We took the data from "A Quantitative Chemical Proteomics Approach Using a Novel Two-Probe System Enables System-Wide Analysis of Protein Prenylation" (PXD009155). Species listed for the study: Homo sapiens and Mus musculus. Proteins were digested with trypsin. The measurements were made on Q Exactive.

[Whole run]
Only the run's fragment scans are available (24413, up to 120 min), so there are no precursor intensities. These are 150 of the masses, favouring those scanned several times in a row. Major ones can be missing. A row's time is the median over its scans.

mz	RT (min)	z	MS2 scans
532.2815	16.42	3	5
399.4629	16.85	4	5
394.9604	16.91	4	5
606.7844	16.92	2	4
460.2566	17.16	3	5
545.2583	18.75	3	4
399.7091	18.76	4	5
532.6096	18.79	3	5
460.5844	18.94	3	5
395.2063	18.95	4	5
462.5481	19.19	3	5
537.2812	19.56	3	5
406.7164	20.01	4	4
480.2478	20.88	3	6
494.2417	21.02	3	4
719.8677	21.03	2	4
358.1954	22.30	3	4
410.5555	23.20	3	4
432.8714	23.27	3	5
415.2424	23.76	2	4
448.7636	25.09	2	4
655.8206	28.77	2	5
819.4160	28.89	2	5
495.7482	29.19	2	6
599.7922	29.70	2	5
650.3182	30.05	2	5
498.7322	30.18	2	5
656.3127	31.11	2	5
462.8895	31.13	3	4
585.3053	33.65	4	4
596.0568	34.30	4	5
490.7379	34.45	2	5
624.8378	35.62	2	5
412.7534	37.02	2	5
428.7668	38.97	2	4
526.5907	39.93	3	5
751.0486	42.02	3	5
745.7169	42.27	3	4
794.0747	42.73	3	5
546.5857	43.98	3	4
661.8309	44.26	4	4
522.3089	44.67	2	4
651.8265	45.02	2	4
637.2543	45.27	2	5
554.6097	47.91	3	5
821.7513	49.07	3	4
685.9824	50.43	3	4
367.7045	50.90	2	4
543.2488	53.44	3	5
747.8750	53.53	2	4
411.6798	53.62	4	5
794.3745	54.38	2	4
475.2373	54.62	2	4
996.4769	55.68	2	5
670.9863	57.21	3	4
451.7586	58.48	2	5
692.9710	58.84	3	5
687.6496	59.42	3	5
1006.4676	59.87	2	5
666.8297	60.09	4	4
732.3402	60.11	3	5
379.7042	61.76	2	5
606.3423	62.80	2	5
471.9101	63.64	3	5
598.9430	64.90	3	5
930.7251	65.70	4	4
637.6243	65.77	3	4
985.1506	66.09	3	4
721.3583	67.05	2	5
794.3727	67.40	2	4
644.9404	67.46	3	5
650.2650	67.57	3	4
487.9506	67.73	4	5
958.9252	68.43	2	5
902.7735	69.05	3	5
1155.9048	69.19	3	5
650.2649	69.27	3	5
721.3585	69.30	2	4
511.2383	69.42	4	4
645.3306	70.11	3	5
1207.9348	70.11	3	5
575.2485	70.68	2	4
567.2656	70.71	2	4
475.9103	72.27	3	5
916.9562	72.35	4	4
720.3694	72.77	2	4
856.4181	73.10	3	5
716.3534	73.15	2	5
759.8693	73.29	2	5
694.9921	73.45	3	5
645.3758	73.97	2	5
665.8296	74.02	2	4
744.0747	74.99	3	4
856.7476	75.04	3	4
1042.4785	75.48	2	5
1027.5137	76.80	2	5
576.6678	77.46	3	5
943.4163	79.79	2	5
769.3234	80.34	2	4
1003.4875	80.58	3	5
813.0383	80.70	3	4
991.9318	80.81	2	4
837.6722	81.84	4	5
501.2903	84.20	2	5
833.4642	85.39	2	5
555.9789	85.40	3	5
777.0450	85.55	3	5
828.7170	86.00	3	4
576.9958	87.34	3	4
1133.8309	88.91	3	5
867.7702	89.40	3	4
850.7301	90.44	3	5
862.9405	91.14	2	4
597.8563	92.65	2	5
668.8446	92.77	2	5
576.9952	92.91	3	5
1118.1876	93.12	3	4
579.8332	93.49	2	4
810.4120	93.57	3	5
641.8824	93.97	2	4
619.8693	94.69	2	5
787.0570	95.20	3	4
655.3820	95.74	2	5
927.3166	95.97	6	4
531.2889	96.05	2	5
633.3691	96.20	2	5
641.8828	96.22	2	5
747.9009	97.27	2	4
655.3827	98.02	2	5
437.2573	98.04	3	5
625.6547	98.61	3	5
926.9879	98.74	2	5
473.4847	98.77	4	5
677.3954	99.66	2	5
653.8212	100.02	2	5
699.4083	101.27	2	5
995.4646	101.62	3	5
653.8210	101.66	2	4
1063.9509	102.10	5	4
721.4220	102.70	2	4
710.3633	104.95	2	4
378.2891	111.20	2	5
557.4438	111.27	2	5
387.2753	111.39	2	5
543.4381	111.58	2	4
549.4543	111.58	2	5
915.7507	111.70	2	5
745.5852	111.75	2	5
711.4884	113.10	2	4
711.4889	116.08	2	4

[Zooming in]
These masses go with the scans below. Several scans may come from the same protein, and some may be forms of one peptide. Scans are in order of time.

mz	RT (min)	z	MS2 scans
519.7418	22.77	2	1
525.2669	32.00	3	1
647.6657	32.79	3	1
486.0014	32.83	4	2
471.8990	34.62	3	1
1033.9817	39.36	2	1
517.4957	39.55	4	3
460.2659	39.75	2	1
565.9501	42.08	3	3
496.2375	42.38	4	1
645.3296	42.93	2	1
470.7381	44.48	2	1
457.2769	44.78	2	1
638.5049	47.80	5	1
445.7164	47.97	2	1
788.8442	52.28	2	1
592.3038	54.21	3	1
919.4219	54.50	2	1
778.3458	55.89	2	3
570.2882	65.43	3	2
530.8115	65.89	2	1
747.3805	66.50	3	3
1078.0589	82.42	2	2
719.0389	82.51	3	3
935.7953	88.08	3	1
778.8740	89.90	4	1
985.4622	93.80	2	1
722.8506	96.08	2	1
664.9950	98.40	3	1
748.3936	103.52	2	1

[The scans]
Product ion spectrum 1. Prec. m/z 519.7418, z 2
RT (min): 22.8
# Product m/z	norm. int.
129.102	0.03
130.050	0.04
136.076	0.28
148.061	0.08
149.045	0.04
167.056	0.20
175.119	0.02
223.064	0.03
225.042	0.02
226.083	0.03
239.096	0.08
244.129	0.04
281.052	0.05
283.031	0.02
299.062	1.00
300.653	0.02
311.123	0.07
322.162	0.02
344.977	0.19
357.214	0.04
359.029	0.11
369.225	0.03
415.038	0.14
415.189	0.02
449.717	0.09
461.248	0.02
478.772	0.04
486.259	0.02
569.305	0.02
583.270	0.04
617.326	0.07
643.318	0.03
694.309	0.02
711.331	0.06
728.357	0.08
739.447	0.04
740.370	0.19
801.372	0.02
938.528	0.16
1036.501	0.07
Possible sequences:
#1 KDIENQYE (very strong)
From: Keratin, type I cytoskeletal 9 (KRT9, P35527) (or a close relative), a common contaminant
Annotated peaks:
| m/z | ion |
|---|---|
| 148.061 | y1 |
| 311.123 | y2 |
| 244.129 | b2 |
| 357.214 | b3 |
| 486.259 | b4 |
| 300.653 | b5²⁺ |
| 728.357 | b6 |
| 130.050 | y1-H2O |
| 583.270 | b5-NH3 |
| 711.331 | b6-NH3 |
| 136.076 | Y immonium |

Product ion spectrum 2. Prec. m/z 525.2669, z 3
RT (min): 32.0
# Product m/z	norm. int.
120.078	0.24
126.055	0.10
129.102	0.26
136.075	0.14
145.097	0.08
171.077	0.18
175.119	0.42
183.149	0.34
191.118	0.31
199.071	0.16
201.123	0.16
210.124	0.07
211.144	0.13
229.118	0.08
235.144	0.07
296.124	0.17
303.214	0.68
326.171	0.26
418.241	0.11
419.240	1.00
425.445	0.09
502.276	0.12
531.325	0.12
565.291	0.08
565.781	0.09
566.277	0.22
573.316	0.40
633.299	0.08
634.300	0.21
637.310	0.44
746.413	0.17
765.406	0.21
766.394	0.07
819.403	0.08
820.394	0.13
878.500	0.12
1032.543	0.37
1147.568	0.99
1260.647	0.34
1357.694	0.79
Possible sequences:
#1 KEIMYYQQALMR (strong)
From: Regulator of G-protein signaling 9 (RGS9, O75916)
Annotated peaks:
| m/z | ion |
|---|---|
| 175.119 | y1 |
| 419.240 | y3 |
| 210.124 | y3²⁺ |
| 746.413 | y6 |
| 502.276 | b4 |
| 136.075 | Y immonium |

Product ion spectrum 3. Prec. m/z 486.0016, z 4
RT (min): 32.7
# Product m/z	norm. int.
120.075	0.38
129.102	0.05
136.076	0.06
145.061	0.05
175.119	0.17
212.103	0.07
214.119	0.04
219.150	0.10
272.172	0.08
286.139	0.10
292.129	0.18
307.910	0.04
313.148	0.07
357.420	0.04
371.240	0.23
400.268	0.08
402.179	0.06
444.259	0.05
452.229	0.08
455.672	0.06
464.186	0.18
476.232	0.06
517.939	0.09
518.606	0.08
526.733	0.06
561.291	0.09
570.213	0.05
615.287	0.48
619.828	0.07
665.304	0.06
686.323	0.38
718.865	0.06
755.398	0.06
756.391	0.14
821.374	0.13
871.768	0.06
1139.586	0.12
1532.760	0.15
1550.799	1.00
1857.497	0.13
Possible sequences:
#1 SGFVPNTVHSSEEAVKPR (very strong)
From: Ras-related protein Rab-39A (RAB39A, Q14964)
Annotated peaks:
| m/z | ion |
|---|---|
| 175.119 | y1 |
| 272.172 | y2 |
| 400.268 | y3 |
| 1139.586 | y10 |
| 619.828 | y11²⁺ |
| 1550.799 | y14 |
| 145.061 | b2 |
| 292.129 | b3 |
| 561.291 | y10-H2O²⁺ |
| 718.865 | y13-NH3²⁺ |
| 212.103 | internal PN |
| 452.229 | internal NTVH |

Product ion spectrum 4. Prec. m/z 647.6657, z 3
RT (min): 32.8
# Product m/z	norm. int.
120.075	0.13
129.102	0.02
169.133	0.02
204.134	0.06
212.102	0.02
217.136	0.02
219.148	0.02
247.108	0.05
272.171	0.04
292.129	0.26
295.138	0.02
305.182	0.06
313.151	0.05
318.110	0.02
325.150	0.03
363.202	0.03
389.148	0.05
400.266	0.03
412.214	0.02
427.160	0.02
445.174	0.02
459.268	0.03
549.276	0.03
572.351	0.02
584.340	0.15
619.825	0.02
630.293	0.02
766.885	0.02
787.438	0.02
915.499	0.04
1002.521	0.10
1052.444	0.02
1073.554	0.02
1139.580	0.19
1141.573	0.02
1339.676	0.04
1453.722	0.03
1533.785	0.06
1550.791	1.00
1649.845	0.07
Same neutral mass as scan 3, at another charge and at about the same time. Recurring here: that scan's b3, y2, y3, y10, y11²⁺ and y14.
Possible sequences:
#1 SGFVPNTVHSSEEAVKPR (very strong)
From: Ras-related protein Rab-39A (RAB39A, Q14964)
Annotated peaks:
| m/z | ion |
|---|---|
| 272.171 | y2 |
| 400.266 | y3 |
| 1002.521 | y9 |
| 1139.580 | y10 |
| 619.825 | y11²⁺ |
| 1550.791 | y14 |
| 1649.845 | y15 |
| 292.129 | b3 |
| 212.102 | internal PN |
| 295.138 | internal PNT-H2O |
| 313.151 | internal PNT |
| 549.276 | internal PNTVH |

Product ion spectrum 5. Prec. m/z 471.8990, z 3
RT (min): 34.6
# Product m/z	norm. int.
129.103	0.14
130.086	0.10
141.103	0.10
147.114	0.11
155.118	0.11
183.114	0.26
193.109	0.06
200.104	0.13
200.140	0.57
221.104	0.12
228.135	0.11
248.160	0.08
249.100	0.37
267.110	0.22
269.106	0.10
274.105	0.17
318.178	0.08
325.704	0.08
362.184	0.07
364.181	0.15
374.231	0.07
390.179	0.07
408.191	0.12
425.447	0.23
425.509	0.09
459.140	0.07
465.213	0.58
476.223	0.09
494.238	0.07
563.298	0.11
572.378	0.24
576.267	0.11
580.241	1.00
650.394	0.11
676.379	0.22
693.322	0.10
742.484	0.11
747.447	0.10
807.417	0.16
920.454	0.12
Possible sequences:
#1 NIEHLNLN(deam)GC(cam)TK (very strong)
From: F-box/LRR-repeat protein 2 (FBXL2, Q9UKC9)
Annotated peaks:
| m/z | ion |
|---|---|
| 147.114 | y1 |
| 248.160 | y2 |
| 408.191 | y3 |
| 465.213 | y4 |
| 580.241 | y5 |
| 693.322 | y6 |
| 920.454 | y8 |
| 228.135 | b2 |
| 494.238 | b4 |
| 129.103 | y1-H2O |
| 130.086 | y1-NH3 |
| 390.179 | y3-H2O |
| 476.223 | b4-H2O |
| 200.140 | a2 |
| 249.100 | internal EH-H2O |
| 267.110 | internal EH |

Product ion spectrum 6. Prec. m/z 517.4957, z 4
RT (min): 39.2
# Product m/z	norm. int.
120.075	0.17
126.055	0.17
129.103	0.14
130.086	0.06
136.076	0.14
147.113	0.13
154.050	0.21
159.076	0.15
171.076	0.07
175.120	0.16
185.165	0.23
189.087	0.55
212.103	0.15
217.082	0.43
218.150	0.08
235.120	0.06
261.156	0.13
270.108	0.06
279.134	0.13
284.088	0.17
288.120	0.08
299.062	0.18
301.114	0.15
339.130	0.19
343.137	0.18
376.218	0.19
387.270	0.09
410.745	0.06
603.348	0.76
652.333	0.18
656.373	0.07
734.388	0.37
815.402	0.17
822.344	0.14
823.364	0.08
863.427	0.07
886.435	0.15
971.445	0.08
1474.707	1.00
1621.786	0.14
Possible sequences:
#1 SEASAFGASHHVAYFEASAK (very strong)
From: Ras-related protein R-Ras (RRAS, P10301)
Annotated peaks:
| m/z | ion |
|---|---|
| 147.113 | y1 |
| 218.150 | y2 |
| 376.218 | y4 |
| 652.333 | y6 |
| 815.402 | y7 |
| 886.435 | y8 |
| 1474.707 | y14 |
| 1621.786 | y15 |
| 217.082 | b2 |
| 288.120 | b3 |
| 129.103 | y1-H2O |
| 130.086 | y1-NH3 |
| 270.108 | b3-H2O |
| 189.087 | a2 |
| 159.076 | internal AS |
| 136.076 | Y immonium |

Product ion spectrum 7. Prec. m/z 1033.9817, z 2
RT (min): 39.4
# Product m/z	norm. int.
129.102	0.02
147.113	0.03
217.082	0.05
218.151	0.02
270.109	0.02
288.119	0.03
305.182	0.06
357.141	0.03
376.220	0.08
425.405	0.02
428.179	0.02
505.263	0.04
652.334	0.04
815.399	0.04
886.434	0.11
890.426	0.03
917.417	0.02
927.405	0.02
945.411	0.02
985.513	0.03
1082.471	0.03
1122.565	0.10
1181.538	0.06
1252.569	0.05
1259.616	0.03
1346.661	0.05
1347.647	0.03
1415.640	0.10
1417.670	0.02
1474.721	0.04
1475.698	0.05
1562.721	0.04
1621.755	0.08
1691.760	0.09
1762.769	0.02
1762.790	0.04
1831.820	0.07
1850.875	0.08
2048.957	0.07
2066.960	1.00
Same neutral mass as scan 6, at another charge and at about the same time. Recurring here: scan 6's b3, y1, y2, y4, y6, y7, y8 and y14.
Possible sequences:
#1 SEASAFGASHHVAYFEASAK (very strong)
From: Ras-related protein R-Ras (RRAS, P10301)
Annotated peaks:
| m/z | ion |
|---|---|
| 147.113 | y1 |
| 218.151 | y2 |
| 305.182 | y3 |
| 376.220 | y4 |
| 505.263 | y5 |
| 652.334 | y6 |
| 815.399 | y7 |
| 886.434 | y8 |
| 985.513 | y9 |
| 1122.565 | y10 |
| 1259.616 | y11 |
| 1346.661 | y12 |
| 1474.721 | y14 |
| 890.426 | y17²⁺ |
| 1850.875 | y18 |
| 217.082 | b2 |
| 288.119 | b3 |
| 945.411 | b10 |
| 1082.471 | b11 |
| 1181.538 | b12 |
| 1252.569 | b13 |
| 1415.640 | b14 |
| 1562.721 | b15 |
| 1691.760 | b16 |
| 1762.790 | b17 |
| 129.102 | y1-H2O |
| 270.109 | b3-H2O |
| 357.141 | b4-H2O |
| 428.179 | b5-H2O |
| 927.405 | b10-H2O |
| 1831.820 | b18-H2O |
| 917.417 | a10 |
| 2066.960 | precursor |

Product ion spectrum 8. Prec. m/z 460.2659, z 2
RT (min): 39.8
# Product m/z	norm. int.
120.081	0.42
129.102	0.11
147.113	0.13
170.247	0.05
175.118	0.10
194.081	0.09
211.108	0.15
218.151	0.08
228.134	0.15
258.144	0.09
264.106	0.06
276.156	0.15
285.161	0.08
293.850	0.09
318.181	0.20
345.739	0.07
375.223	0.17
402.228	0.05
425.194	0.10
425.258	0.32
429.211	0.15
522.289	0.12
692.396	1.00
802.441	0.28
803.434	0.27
Possible sequences:
#1 VQGIFVEK (very strong)
From: Ras-related protein Rap-1b (RAP1B, P61224) (or a close relative)
Annotated peaks:
| m/z | ion |
|---|---|
| 147.113 | y1 |
| 276.156 | y2 |
| 375.223 | y3 |
| 522.289 | y4 |
| 692.396 | y6 |
| 228.134 | b2 |
| 129.102 | y1-H2O |
| 258.144 | y2-H2O |
| 802.441 | y7-H2O |
| 803.434 | y7-NH3 |
| 211.108 | b2-NH3 |
| 318.181 | internal GIF |
| 120.081 | F immonium |

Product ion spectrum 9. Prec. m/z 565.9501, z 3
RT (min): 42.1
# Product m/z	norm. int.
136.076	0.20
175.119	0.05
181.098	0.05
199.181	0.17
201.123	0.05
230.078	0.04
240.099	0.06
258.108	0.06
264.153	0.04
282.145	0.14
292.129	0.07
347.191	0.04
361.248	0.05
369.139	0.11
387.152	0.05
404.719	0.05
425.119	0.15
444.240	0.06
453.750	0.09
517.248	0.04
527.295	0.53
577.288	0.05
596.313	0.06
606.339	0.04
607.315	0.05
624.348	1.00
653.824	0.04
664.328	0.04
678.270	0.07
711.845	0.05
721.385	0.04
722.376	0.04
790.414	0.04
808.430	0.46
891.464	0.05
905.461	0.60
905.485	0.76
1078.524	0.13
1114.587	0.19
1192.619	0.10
Possible sequences:
#1 YQEQELPPSPPSAPR (very strong)
From: Ras-related protein R-Ras (RRAS, P10301)
Annotated peaks:
| m/z | ion |
|---|---|
| 175.119 | y1 |
| 527.295 | y5 |
| 264.153 | y5²⁺ |
| 624.348 | y6 |
| 808.430 | y8 |
| 404.719 | y8²⁺ |
| 905.485 | y9 |
| 292.129 | b2 |
| 678.270 | b5 |
| 606.339 | y6-H2O |
| 607.315 | y6-NH3 |
| 347.191 | y7-H2O²⁺ |
| 790.414 | y8-H2O |
| 444.240 | y9-H2O²⁺ |
| 240.099 | internal QE-H2O |
| 258.108 | internal QE |
| 282.145 | internal PPS |
| 369.139 | internal EQE-H2O |
| 387.152 | internal EQE |
| 136.076 | Y immonium |

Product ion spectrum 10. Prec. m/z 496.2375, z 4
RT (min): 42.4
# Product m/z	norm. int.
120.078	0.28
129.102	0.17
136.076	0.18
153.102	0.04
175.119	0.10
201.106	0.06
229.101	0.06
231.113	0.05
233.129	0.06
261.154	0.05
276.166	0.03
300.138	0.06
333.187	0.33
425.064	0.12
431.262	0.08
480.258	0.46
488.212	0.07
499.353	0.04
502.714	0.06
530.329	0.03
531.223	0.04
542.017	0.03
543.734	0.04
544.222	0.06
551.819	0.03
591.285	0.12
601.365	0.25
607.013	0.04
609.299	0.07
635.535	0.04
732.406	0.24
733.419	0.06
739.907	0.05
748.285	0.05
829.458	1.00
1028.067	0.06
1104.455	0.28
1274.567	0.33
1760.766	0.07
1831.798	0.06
Possible sequences:
#1 KFM(ox)ADC(cam)PHTIGVEFGTR (strong)
From: Ras-related protein Rab-14 (RAB14, P61106)
Annotated peaks:
| m/z | ion |
|---|---|
| 175.119 | y1 |
| 333.187 | y3 |
| 480.258 | y4 |
| 609.299 | y5 |
| 276.166 | b2 |
| 1104.455 | b9 |
| 1274.567 | b11 |
| 591.285 | y5-H2O |
| 543.734 | b9-H2O²⁺ |
| 544.222 | b9-NH3²⁺ |
| 120.078 | F immonium |
Probably mixed in: YPMAVGLNK (2+, m/z 496.77): y2 261.154, y4 431.262, y5 530.329, y6 601.365, y7 732.406, y8 829.458

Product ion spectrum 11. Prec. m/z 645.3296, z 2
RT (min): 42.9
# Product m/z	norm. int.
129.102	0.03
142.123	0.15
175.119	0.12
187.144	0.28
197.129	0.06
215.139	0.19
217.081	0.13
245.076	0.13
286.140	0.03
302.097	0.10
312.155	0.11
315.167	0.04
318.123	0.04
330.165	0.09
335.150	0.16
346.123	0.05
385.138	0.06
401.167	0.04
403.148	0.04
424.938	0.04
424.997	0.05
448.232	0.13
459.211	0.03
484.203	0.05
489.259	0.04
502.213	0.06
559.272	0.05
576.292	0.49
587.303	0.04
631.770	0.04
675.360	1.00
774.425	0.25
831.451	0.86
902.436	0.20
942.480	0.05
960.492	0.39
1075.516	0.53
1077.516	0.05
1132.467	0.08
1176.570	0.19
Possible sequences:
#1 ITDEGVVQIC(cam)R (very strong)
From: F-box/LRR-repeat protein 2 (FBXL2, Q9UKC9)
Annotated peaks:
| m/z | ion |
|---|---|
| 175.119 | y1 |
| 335.150 | y2 |
| 448.232 | y3 |
| 576.292 | y4 |
| 675.360 | y5 |
| 774.425 | y6 |
| 831.451 | y7 |
| 960.492 | y8 |
| 1075.516 | y9 |
| 1176.570 | y10 |
| 215.139 | b2 |
| 330.165 | b3 |
| 459.211 | b4 |
| 318.123 | y2-NH3 |
| 942.480 | y8-H2O |
| 197.129 | b2-H2O |
| 312.155 | b3-H2O |
| 187.144 | a2 |
| 217.081 | internal TD |
| 245.076 | internal DE |
| 286.140 | internal EGV |
| 302.097 | internal DEG |
| 346.123 | internal TDE |
| 401.167 | internal DEGV |
| 403.148 | internal TDEG |

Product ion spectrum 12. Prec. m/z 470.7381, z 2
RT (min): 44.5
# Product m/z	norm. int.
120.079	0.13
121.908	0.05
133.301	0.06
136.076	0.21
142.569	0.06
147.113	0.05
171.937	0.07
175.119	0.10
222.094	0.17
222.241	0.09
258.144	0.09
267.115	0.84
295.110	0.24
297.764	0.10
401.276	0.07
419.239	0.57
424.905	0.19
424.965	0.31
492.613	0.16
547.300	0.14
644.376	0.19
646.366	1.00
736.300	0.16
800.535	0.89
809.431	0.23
Possible sequences:
#1 MYVQPFR (very strong)
From: Ras-related protein Rab-39A (RAB39A, Q14964)
Annotated peaks:
| m/z | ion |
|---|---|
| 175.119 | y1 |
| 419.239 | y3 |
| 547.300 | y4 |
| 646.366 | y5 |
| 809.431 | y6 |
| 295.110 | b2 |
| 267.115 | a2 |
| 120.079 | F immonium |
| 136.076 | Y immonium |

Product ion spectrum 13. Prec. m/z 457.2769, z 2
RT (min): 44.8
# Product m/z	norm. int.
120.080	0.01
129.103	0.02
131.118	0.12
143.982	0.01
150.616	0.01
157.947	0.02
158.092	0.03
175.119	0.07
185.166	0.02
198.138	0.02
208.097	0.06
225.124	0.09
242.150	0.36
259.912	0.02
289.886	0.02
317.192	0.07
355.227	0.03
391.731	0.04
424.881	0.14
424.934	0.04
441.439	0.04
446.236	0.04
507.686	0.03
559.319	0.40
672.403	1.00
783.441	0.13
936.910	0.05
Possible sequences:
#1 LQILEAAR (very strong)
From: F-box/LRR-repeat protein 2 (FBXL2, Q9UKC9)
Annotated peaks:
| m/z | ion |
|---|---|
| 175.119 | y1 |
| 317.192 | y3 |
| 446.236 | y4 |
| 559.319 | y5 |
| 672.403 | y6 |
| 242.150 | b2 |
| 158.092 | y1-NH3 |
| 783.441 | y7-NH3 |
| 391.731 | y7-H2O²⁺ |
| 225.124 | b2-NH3 |

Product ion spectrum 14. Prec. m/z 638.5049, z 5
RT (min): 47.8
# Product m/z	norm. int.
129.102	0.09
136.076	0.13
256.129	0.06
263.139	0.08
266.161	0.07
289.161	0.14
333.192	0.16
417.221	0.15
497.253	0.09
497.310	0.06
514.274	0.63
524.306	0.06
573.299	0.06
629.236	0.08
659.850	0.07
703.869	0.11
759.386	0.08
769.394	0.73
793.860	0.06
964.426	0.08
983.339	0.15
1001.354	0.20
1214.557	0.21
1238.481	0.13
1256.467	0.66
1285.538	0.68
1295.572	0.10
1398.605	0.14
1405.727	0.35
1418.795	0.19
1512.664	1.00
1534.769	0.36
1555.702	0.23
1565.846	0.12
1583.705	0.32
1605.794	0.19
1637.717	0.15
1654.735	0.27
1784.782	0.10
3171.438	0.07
Possible sequences:
#1 IYQNIQDGSLDLNAAESGVQHKPSAPQGGR with a calcium ion in place of two protons (+37.947 Da) (unlocalised) (weak)
From: Ras-related protein Rab-14 (RAB14, P61106), if the peptide is right
Annotated peaks:
| m/z | ion |
|---|---|
| 289.161 | y3 |
| 417.221 | y4 |
| 514.274 | y5 |
| 769.394 | y8 |
| 659.850 | y13²⁺ |
| 1405.727 | y14 |
| 1534.769 | y15 |
| 1605.794 | y16 |
| 759.386 | y23³⁺ |
| 1285.538 | b11 |
| 1398.605 | b12 |
| 1512.664 | b13 |
| 1583.705 | b14 |
| 1654.735 | b15 |
| 497.253 | y5-NH3 |
| 573.299 | y11-NH3²⁺ |
| 1637.717 | b15-NH3 |
| 1555.702 | a14 |
| 256.129 | internal PSA |
| 266.161 | internal HK |
| 136.076 | Y immonium |

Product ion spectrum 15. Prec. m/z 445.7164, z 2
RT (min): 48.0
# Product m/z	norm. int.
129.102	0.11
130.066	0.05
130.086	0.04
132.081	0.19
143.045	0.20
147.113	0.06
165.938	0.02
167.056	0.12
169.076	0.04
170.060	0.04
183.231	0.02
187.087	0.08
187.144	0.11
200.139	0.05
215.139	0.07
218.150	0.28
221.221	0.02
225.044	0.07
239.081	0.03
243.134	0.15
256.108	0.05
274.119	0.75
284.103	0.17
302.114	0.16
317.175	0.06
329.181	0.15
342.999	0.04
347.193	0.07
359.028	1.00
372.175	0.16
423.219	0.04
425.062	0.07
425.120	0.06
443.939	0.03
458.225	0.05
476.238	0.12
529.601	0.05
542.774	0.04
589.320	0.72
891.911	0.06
Possible sequences:
#1 DWLEEAK (very strong)
From: Ras-related protein Rab-39A (RAB39A, Q14964)
Annotated peaks:
| m/z | ion |
|---|---|
| 147.113 | y1 |
| 218.150 | y2 |
| 347.193 | y3 |
| 476.238 | y4 |
| 589.320 | y5 |
| 302.114 | b2 |
| 129.102 | y1-H2O |
| 130.086 | y1-NH3 |
| 200.139 | y2-H2O |
| 329.181 | y3-H2O |
| 458.225 | y4-H2O |
| 284.103 | b2-H2O |
| 274.119 | a2 |
| 215.139 | internal LE-CO |
| 243.134 | internal LE |
| 372.175 | internal LEE |

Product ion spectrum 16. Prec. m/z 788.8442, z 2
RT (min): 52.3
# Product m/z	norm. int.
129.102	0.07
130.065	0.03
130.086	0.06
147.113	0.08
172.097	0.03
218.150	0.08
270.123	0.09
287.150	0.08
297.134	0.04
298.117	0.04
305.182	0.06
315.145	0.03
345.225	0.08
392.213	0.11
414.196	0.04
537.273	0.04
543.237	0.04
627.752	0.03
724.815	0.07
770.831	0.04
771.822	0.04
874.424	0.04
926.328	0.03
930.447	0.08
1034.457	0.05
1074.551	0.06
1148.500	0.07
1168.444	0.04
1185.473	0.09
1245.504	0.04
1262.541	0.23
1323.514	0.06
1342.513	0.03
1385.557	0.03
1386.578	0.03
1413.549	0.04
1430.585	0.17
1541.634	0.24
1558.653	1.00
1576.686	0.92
Possible sequences:
#1 QWNNC(cam)AFLESSAK plus a sodium ion in place of a proton (+21.982 Da), site not determined (strong)
From: Ras-related protein Rap-1b (RAP1B, P61224) (or a close relative)
Annotated peaks:
| m/z | ion |
|---|---|
| 147.113 | y1 |
| 218.150 | y2 |
| 305.182 | y3 |
| 392.213 | y4 |
| 874.424 | y8 |
| 1148.500 | y10 |
| 1262.541 | y11 |
| 724.815 | y12²⁺ |
| 315.145 | b2 |
| 1034.457 | b8 |
| 1185.473 | b9 |
| 1430.585 | b12 |
| 129.102 | y1-H2O |
| 130.086 | y1-NH3 |
| 297.134 | b2-H2O |
| 298.117 | b2-NH3 |
| 1168.444 | b9-NH3 |
| 1342.513 | b11-NH3 |
| 1413.549 | b12-NH3 |
| 287.150 | a2 |
| 1576.686 | precursor |

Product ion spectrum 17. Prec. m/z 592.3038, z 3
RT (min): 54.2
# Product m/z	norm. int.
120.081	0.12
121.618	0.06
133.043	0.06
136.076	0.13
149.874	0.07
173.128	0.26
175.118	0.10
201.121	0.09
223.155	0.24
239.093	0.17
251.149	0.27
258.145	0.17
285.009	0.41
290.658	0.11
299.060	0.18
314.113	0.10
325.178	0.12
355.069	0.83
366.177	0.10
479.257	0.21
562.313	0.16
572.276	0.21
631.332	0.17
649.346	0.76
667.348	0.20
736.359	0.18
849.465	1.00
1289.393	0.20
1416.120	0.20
Possible sequences:
#1 HLDLTSC(cam)VSITNSSLK (strong)
From: F-box/LRR-repeat protein 2 (FBXL2, Q9UKC9)
Annotated peaks:
| m/z | ion |
|---|---|
| 649.346 | y6 |
| 325.178 | y6²⁺ |
| 849.465 | y8 |
| 251.149 | b2 |
| 366.177 | b3 |
| 479.257 | b4 |
| 290.658 | b5²⁺ |
| 667.348 | b6 |
| 631.332 | y6-H2O |
| 223.155 | a2 |
| 173.128 | internal SI-CO |
| 201.121 | internal SI |
| 133.043 | C(cam) immonium |

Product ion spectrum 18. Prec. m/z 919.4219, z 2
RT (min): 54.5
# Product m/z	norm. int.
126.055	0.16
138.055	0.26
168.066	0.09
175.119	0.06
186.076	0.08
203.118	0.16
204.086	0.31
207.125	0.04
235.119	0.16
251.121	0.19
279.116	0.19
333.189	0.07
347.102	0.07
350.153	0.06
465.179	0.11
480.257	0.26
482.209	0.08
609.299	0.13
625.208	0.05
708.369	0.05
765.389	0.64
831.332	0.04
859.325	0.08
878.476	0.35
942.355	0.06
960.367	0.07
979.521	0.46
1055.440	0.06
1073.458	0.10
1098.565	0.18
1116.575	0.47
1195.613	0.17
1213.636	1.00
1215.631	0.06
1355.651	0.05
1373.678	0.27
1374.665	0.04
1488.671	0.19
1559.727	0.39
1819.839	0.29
Against scan 10, the neutral mass is about 144.09 Da lighter. Recurring here: that scan's y1, y3, y4 and y5. Moved by the same mass: scan 10's b9 to 960.367 (b8 here).
Possible sequences:
#1 FMADC(cam)PHTIGVEFGTR (very strong)
From: Ras-related protein Rab-14 (RAB14, P61106)
Annotated peaks:
| m/z | ion |
|---|---|
| 175.119 | y1 |
| 333.189 | y3 |
| 480.257 | y4 |
| 609.299 | y5 |
| 708.369 | y6 |
| 765.389 | y7 |
| 878.476 | y8 |
| 979.521 | y9 |
| 1116.575 | y10 |
| 1213.636 | y11 |
| 1373.678 | y12 |
| 1488.671 | y13 |
| 1559.727 | y14 |
| 279.116 | b2 |
| 350.153 | b3 |
| 465.179 | b4 |
| 625.208 | b5 |
| 859.325 | b7 |
| 960.367 | b8 |
| 1073.458 | b9 |
| 1098.565 | y10-H2O |
| 1195.613 | y11-H2O |
| 1355.651 | y12-H2O |
| 942.355 | b8-H2O |
| 1055.440 | b9-H2O |
| 251.121 | a2 |
| 831.332 | a7 |
| 207.125 | internal PH-CO |
| 235.119 | internal PH |
| 347.102 | internal ADC(cam) |

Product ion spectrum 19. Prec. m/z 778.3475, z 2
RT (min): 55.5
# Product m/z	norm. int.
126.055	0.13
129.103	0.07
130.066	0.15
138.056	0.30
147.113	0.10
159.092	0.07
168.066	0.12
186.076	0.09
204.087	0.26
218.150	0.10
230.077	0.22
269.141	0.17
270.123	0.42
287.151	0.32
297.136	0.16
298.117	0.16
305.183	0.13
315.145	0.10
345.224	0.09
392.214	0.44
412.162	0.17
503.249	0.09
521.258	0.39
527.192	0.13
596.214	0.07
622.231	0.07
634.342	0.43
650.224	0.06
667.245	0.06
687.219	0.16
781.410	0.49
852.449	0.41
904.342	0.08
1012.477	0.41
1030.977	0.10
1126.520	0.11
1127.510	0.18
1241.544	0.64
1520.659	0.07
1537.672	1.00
Relative to scan 16, this peptide measures about 20.99 Da lighter. The peaks in common include scan 16's b2, y1, y2, y3 and y4. Moved by the same mass: that scan's y10 to 1127.510, y11 to 1241.544.
Possible sequences:
#1 QWNN(deam)C(cam)AFLESSAK (moderate)
#2 QWN(deam)NC(cam)AFLESSAK (very weak)
The doubt is over which residue is modified.
From: Ras-related protein Rap-1b (RAP1B, P61224) (or a close relative)
Annotated peaks for the leading candidate:
| m/z | ion |
|---|---|
| 147.113 | y1 |
| 218.150 | y2 |
| 305.183 | y3 |
| 392.214 | y4 |
| 521.258 | y5 |
| 634.342 | y6 |
| 781.410 | y7 |
| 852.449 | y8 |
| 1012.477 | y9 |
| 1127.510 | y10 |
| 1241.544 | y11 |
| 315.145 | b2 |
| 129.103 | y1-H2O |
| 503.249 | y5-H2O |
| 297.136 | b2-H2O |
| 298.117 | b2-NH3 |
| 412.162 | b3-NH3 |
| 527.192 | b4-NH3 |
| 687.219 | b5-NH3 |
| 904.342 | b7-H2O |
| 287.151 | a2 |
| 230.077 | internal NN(deam) |
| 159.092 | W immonium |

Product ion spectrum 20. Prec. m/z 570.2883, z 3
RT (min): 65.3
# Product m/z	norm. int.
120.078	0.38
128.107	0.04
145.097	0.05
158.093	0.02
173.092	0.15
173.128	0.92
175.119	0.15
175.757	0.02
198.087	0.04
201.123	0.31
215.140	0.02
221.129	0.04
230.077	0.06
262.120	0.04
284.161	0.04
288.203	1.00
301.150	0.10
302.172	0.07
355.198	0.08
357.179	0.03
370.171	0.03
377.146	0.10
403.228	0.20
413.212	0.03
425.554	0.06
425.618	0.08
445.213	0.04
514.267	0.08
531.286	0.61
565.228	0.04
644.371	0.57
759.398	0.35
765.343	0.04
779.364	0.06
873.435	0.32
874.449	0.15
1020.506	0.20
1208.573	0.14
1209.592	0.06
Possible sequences:
#1 SITAQSTFNDLQDLR (very strong)
From: Ras-related protein Rap-1b (RAP1B, P61224) (or a close relative)
Annotated peaks:
| m/z | ion |
|---|---|
| 175.119 | y1 |
| 288.203 | y2 |
| 403.228 | y3 |
| 531.286 | y4 |
| 644.371 | y5 |
| 759.398 | y6 |
| 873.435 | y7 |
| 1020.506 | y8 |
| 1208.573 | y10 |
| 201.123 | b2 |
| 302.172 | b3 |
| 158.093 | y1-NH3 |
| 514.267 | y4-NH3 |
| 284.161 | b3-H2O |
| 355.198 | b4-H2O |
| 173.128 | a2 |
| 145.097 | internal TA-CO |
| 173.092 | internal TA |
| 215.140 | internal IT |
| 230.077 | internal ND |
| 262.120 | internal FN |
| 301.150 | internal TAQ |
| 357.179 | internal DLQ |
| 377.146 | internal FND |
| 120.078 | F immonium |

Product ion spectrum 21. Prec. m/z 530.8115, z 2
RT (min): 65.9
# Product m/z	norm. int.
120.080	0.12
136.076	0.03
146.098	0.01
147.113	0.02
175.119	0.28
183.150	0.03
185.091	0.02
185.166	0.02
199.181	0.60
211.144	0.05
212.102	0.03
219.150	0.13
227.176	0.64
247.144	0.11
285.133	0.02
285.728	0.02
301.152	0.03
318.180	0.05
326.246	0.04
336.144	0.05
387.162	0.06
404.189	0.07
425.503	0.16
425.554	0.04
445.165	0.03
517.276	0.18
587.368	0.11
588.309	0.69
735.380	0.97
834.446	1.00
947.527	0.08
Possible sequences:
#1 LLVFAINDR (very strong)
From: Ras-related protein R-Ras (RRAS, P10301)
Annotated peaks:
| m/z | ion |
|---|---|
| 175.119 | y1 |
| 404.189 | y3 |
| 517.276 | y4 |
| 588.309 | y5 |
| 735.380 | y6 |
| 834.446 | y7 |
| 947.527 | y8 |
| 227.176 | b2 |
| 326.246 | b3 |
| 387.162 | y3-NH3 |
| 199.181 | a2 |
| 219.150 | internal VF-CO |
| 247.144 | internal VF |
| 318.180 | internal VFA |
| 120.080 | F immonium |

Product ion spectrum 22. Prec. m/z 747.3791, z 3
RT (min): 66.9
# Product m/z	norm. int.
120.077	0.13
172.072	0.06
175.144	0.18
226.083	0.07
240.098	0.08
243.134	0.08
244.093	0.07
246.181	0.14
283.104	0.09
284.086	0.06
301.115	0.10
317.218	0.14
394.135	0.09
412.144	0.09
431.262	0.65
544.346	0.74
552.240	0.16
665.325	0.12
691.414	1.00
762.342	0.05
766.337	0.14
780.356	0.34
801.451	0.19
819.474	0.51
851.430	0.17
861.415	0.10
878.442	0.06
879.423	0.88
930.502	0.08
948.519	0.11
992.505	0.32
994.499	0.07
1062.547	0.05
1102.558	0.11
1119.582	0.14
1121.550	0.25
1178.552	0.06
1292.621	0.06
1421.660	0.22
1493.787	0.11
Possible sequences: no peptide assigned

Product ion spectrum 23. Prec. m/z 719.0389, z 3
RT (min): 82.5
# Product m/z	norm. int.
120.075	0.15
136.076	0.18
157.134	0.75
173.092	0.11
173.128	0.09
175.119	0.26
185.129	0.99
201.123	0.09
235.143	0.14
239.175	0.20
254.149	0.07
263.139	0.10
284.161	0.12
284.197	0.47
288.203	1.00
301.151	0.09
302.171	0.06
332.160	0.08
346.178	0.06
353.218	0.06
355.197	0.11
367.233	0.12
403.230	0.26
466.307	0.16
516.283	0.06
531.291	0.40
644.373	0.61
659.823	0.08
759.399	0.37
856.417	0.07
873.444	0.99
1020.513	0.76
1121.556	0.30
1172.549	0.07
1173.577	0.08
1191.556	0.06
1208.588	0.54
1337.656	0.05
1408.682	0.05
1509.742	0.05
Against scan 20, the neutral mass is about 446.25 Da heavier. The peaks in common include that scan's y2, y3, y4, y5, y6, y7, y8 and y10.
Possible sequences:
#1 ALVYSITAQSTFNDLQDLR (very strong)
From: Ras-related protein Rap-1b (RAP1B, P61224) (or a close relative)
Annotated peaks:
| m/z | ion |
|---|---|
| 175.119 | y1 |
| 288.203 | y2 |
| 403.230 | y3 |
| 531.291 | y4 |
| 644.373 | y5 |
| 759.399 | y6 |
| 873.444 | y7 |
| 1020.513 | y8 |
| 1121.556 | y9 |
| 1208.588 | y10 |
| 185.129 | b2 |
| 284.197 | b3 |
| 856.417 | y7-NH3 |
| 1191.556 | y10-NH3 |
| 659.823 | y11-H2O²⁺ |
| 516.283 | b5-H2O |
| 157.134 | a2 |
| 173.092 | internal TA |
| 173.128 | internal SI-CO |
| 201.123 | internal SI |
| 235.143 | internal VY-CO |
| 263.139 | internal VY |
| 284.161 | internal SIT-H2O |
| 301.151 | internal TAQ |
| 302.171 | internal SIT |
| 136.076 | Y immonium |

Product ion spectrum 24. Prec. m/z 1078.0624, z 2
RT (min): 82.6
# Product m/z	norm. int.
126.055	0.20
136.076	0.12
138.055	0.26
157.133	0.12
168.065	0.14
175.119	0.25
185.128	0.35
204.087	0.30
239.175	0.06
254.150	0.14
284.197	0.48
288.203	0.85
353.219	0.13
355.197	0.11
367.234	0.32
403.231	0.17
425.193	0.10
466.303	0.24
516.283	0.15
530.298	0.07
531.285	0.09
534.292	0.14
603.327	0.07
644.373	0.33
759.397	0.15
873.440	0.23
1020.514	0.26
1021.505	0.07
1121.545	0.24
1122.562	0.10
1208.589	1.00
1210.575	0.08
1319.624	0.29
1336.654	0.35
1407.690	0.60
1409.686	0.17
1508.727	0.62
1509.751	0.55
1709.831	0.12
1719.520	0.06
Same neutral mass as scan 23, in a different charge state and at about the same time. Shared peaks include scan 23's y3, y4, y5, y6, y7, y8, y9 and y10.
Possible sequences:
#1 ALVYSITAQSTFNDLQDLR (strong)
From: Ras-related protein Rap-1b (RAP1B, P61224) (or a close relative)
Annotated peaks:
| m/z | ion |
|---|---|
| 175.119 | y1 |
| 288.203 | y2 |
| 403.231 | y3 |
| 531.285 | y4 |
| 644.373 | y5 |
| 759.397 | y6 |
| 873.440 | y7 |
| 1020.514 | y8 |
| 1121.545 | y9 |
| 1208.589 | y10 |
| 1336.654 | y11 |
| 1407.690 | y12 |
| 1508.727 | y13 |
| 185.128 | b2 |
| 284.197 | b3 |
| 534.292 | b5 |
| 1319.624 | y11-NH3 |
| 516.283 | b5-H2O |
| 157.133 | a2 |
| 136.076 | Y immonium |

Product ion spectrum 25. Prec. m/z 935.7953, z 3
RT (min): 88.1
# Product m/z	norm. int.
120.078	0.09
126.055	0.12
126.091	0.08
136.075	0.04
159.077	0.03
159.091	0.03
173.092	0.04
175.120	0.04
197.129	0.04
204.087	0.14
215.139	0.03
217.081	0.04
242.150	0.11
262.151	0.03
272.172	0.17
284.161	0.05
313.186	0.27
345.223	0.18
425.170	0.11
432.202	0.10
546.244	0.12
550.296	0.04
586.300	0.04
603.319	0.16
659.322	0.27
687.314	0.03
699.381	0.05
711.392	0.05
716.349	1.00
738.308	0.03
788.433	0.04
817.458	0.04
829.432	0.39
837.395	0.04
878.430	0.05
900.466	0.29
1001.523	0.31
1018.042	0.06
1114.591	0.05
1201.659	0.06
Possible sequences:
#1 LQALC(cam)LSGC(cam)SNLTDASLTALGLNC(cam)PR (very strong)
From: F-box/LRR-repeat protein 2 (FBXL2, Q9UKC9)
Annotated peaks:
| m/z | ion |
|---|---|
| 175.120 | y1 |
| 272.172 | y2 |
| 432.202 | y3 |
| 546.244 | y4 |
| 659.322 | y5 |
| 716.349 | y6 |
| 829.432 | y7 |
| 900.466 | y8 |
| 1001.523 | y9 |
| 1114.591 | y10 |
| 242.150 | b2 |
| 313.186 | b3 |
| 586.300 | b5 |
| 699.381 | b6 |
| 159.077 | internal AS |
| 173.092 | internal TA |
| 197.129 | internal LT-H2O |
| 215.139 | internal LT |
| 217.081 | internal TD |

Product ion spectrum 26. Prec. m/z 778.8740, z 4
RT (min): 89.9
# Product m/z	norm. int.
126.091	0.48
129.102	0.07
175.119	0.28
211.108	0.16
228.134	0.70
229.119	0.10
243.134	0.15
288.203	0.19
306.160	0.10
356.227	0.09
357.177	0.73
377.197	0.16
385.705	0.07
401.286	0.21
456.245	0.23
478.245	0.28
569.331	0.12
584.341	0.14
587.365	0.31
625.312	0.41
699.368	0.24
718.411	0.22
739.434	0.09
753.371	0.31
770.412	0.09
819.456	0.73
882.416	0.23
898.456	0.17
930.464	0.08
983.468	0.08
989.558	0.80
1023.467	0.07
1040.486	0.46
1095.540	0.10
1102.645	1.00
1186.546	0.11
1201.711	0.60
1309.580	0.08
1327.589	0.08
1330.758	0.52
Possible sequences:
#1 KQVEVDAQQC(cam)MLEILDTAGTEQFTAMR (very strong)
From: Ras-related protein Rap-1b (RAP1B, P61224)
Annotated peaks:
| m/z | ion |
|---|---|
| 175.119 | y1 |
| 306.160 | y2 |
| 377.197 | y3 |
| 478.245 | y4 |
| 625.312 | y5 |
| 753.371 | y6 |
| 882.416 | y7 |
| 983.468 | y8 |
| 1040.486 | y9 |
| 1327.589 | y12 |
| 356.227 | b3 |
| 584.341 | b5 |
| 699.368 | b6 |
| 770.412 | b7 |
| 385.705 | b7²⁺ |
| 898.456 | b8 |
| 1186.546 | b10 |
| 1023.467 | y9-NH3 |
| 1309.580 | y12-H2O |
| 357.177 | internal QVE |
| 456.245 | internal QVEV |

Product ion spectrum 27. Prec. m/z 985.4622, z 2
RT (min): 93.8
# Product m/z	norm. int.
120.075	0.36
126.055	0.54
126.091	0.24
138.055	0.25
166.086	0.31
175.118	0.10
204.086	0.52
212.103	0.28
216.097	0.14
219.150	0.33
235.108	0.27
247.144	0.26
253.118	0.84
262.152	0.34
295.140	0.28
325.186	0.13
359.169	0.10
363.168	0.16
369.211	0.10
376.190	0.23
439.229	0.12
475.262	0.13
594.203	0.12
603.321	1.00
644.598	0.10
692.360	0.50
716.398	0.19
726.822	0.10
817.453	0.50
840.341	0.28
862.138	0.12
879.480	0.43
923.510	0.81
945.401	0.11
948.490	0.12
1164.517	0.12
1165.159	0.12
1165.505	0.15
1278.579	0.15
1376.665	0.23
Possible sequences:
#1 FVEDSFDPNINPTIGASF (strong)
From: Ras-related protein Rab-22A (RAB22A, Q9UL26)
Annotated peaks:
| m/z | ion |
|---|---|
| 166.086 | y1 |
| 253.118 | y2 |
| 692.360 | y7 |
| 247.144 | b2 |
| 376.190 | b3 |
| 840.341 | b7 |
| 1164.517 | b10 |
| 235.108 | y2-H2O |
| 363.168 | y4-H2O |
| 219.150 | a2 |
| 216.097 | internal GAS |
| 325.186 | internal PNI |
| 369.211 | internal PTIG |
| 439.229 | internal PNIN |

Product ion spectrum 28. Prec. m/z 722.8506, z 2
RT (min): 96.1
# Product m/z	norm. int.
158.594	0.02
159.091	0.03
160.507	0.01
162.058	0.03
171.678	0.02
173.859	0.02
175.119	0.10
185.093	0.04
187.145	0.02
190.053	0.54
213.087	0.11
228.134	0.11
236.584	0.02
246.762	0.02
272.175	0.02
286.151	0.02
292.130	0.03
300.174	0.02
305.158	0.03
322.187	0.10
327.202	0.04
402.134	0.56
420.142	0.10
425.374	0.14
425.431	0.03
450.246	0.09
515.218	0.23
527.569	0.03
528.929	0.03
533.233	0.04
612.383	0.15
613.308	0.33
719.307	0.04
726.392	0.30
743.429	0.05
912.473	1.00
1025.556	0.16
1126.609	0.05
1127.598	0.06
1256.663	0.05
Possible sequences:
#1 (ac)-M(ox)ETIWIYQFR (very strong)
From: Ras-related protein Rab-39A (RAB39A, Q14964)
Annotated peaks:
| m/z | ion |
|---|---|
| 175.119 | y1 |
| 322.187 | y2 |
| 450.246 | y3 |
| 613.308 | y4 |
| 726.392 | y5 |
| 912.473 | y6 |
| 1025.556 | y7 |
| 1126.609 | y8 |
| 190.053 | b1 |
| 420.142 | b3 |
| 533.233 | b4 |
| 719.307 | b5 |
| 305.158 | y2-NH3 |
| 402.134 | b3-H2O |
| 515.218 | b4-H2O |
| 162.058 | a1 |
| 292.130 | internal YQ |
| 159.091 | W immonium |

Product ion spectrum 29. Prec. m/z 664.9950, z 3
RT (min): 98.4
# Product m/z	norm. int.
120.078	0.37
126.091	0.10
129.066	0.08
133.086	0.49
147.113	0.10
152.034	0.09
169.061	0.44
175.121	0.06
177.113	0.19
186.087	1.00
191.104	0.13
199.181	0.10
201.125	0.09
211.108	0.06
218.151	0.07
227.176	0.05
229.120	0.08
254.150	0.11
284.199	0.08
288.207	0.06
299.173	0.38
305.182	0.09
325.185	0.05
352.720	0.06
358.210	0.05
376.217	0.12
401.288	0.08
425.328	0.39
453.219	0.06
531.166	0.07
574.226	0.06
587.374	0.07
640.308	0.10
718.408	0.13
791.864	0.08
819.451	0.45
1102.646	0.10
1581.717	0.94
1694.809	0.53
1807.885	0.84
Possible sequences:
#1 GQLLAEQLGFDFFEASAK and a sodium ion in place of a proton (+21.982 Da), position not fixed by the fragments (weak)
From: Ras-related protein Rab-3B (RAB3B, P20337), if the peptide is right
Annotated peaks:
| m/z | ion |
|---|---|
| 147.113 | y1 |
| 218.151 | y2 |
| 305.182 | y3 |
| 376.217 | y4 |
| 1581.717 | y14 |
| 1694.809 | y15 |
| 1807.885 | y16 |
| 186.087 | b2 |
| 299.173 | b3 |
| 201.125 | y2-NH3 |
| 358.210 | y4-H2O |
| 169.061 | b2-NH3 |
| 199.181 | internal LL-CO |
| 227.176 | internal LL |
| 120.078 | F immonium |

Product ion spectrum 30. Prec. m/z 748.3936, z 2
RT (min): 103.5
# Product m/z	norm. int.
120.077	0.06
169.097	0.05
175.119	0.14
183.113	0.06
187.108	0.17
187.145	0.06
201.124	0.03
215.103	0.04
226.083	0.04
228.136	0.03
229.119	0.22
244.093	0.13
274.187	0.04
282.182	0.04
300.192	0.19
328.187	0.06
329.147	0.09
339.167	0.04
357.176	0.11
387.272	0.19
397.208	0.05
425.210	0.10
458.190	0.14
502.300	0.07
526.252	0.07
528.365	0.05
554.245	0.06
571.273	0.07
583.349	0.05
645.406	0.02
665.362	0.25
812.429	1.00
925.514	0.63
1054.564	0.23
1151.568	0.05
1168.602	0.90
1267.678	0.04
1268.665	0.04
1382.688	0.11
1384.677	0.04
Possible sequences:
#1 IN(deam)VNEIFYDLVR (very strong)
From: Ras-related protein Rap-1b (RAP1B, P61224) (or a close relative)
Annotated peaks:
| m/z | ion |
|---|---|
| 175.119 | y1 |
| 274.187 | y2 |
| 387.272 | y3 |
| 502.300 | y4 |
| 665.362 | y5 |
| 812.429 | y6 |
| 925.514 | y7 |
| 1054.564 | y8 |
| 1168.602 | y9 |
| 1267.678 | y10 |
| 1382.688 | y11 |
| 229.119 | b2 |
| 328.187 | b3 |
| 571.273 | b5 |
| 1151.568 | y9-NH3 |
| 554.245 | b5-NH3 |
| 201.124 | a2 |
| 300.192 | a3 |
| 187.108 | internal N(deam)V-CO |
| 215.103 | internal N(deam)V |
| 226.083 | internal NE-H2O |
| 244.093 | internal NE |
| 329.147 | internal N(deam)VN |
| 339.167 | internal NEI-H2O |
| 357.176 | internal NEI |
| 458.190 | internal N(deam)VNE |

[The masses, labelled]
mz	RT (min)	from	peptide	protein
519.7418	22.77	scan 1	KDIENQYE	KRT9 (or a close relative), a contaminant
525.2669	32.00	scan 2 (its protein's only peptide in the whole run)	KEIMYYQQALMR	RGS9 (rests on one peptide)
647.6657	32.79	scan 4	SGFVPNTVHSSEEAVKPR	RAB39A
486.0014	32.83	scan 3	SGFVPNTVHSSEEAVKPR	RAB39A
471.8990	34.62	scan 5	NIEHLNLN(deam)GC(cam)TK	FBXL2
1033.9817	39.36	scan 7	SEASAFGASHHVAYFEASAK	RRAS
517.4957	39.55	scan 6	SEASAFGASHHVAYFEASAK	RRAS
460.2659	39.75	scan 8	VQGIFVEK	RAP1B (or a close relative)
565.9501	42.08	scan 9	YQEQELPPSPPSAPR	RRAS
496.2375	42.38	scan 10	KFM(ox)ADC(cam)PHTIGVEFGTR	RAB14
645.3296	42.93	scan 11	ITDEGVVQIC(cam)R	FBXL2
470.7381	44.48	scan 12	MYVQPFR	RAB39A
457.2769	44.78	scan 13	LQILEAAR	FBXL2
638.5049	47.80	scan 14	IYQNIQDGSLDLNAAESGVQHKPSAPQGGR plus a calcium ion in place of two protons (+37.947 Da), site not determined (only a guess)	RAB14, if the peptide is right
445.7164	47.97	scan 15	DWLEEAK	RAB39A
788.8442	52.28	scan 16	QWNNC(cam)AFLESSAK + a sodium ion in place of a proton (+21.982 Da) (site open)	RAP1B (or a close relative)
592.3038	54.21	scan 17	HLDLTSC(cam)VSITNSSLK	FBXL2
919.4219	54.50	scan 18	FMADC(cam)PHTIGVEFGTR	RAB14
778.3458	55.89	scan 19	QWNN(deam)C(cam)AFLESSAK (site uncertain)	RAP1B (or a close relative)
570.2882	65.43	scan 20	SITAQSTFNDLQDLR	RAP1B (or a close relative)
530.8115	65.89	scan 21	LLVFAINDR	RRAS
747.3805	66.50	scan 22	not assigned	-
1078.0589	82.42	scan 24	ALVYSITAQSTFNDLQDLR	RAP1B (or a close relative)
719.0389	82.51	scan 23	ALVYSITAQSTFNDLQDLR	RAP1B (or a close relative)
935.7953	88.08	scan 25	LQALC(cam)LSGC(cam)SNLTDASLTALGLNC(cam)PR	FBXL2
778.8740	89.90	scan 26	KQVEVDAQQC(cam)MLEILDTAGTEQFTAMR	RAP1B
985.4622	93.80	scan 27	FVEDSFDPNINPTIGASF	RAB22A
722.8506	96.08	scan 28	(ac)-M(ox)ETIWIYQFR	RAB39A
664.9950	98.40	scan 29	GQLLAEQLGFDFFEASAK with a sodium ion in place of a proton (+21.982 Da) (unlocalised) (only a guess)	RAB3B, if the peptide is right
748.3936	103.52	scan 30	IN(deam)VNEIFYDLVR	RAP1B (or a close relative)

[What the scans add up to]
- Scans 3, 4, 12, 15 and 28: 4 peptides of Ras-related protein Rab-39A (RAB39A, Q14964). These scans cover residues 1-10, 106-119 and 195-212 of its 217 residues.
- Scans 5, 11, 13, 17 and 25: 5 peptides of F-box/LRR-repeat protein 2 (FBXL2, Q9UKC9). These scans cover residues 105-116, 134-149, 221-231 and 236-269 of its 423 residues.
- Scans 6, 7, 9 and 21: 3 peptides of Ras-related protein R-Ras (RRAS, P10301). These scans cover residues 105-113, 155-174 and 193-207 of its 218 residues.
- Scans 8, 16, 19, 20, 23, 24, 26 and 30: 6 peptides of Ras-related protein Rap-1b (RAP1B, P61224). These scans cover residues 24-31, 42-68, 79-97, 137-149 and 152-163 of its 184 residues. 5 of the peptides could also come from a close relative.
- Scans 10 and 18: 2 peptides of Ras-related protein Rab-14 (RAB14, P61106). These scans cover residues 35-51 of its 215 residues. Scan 14 may belong here too.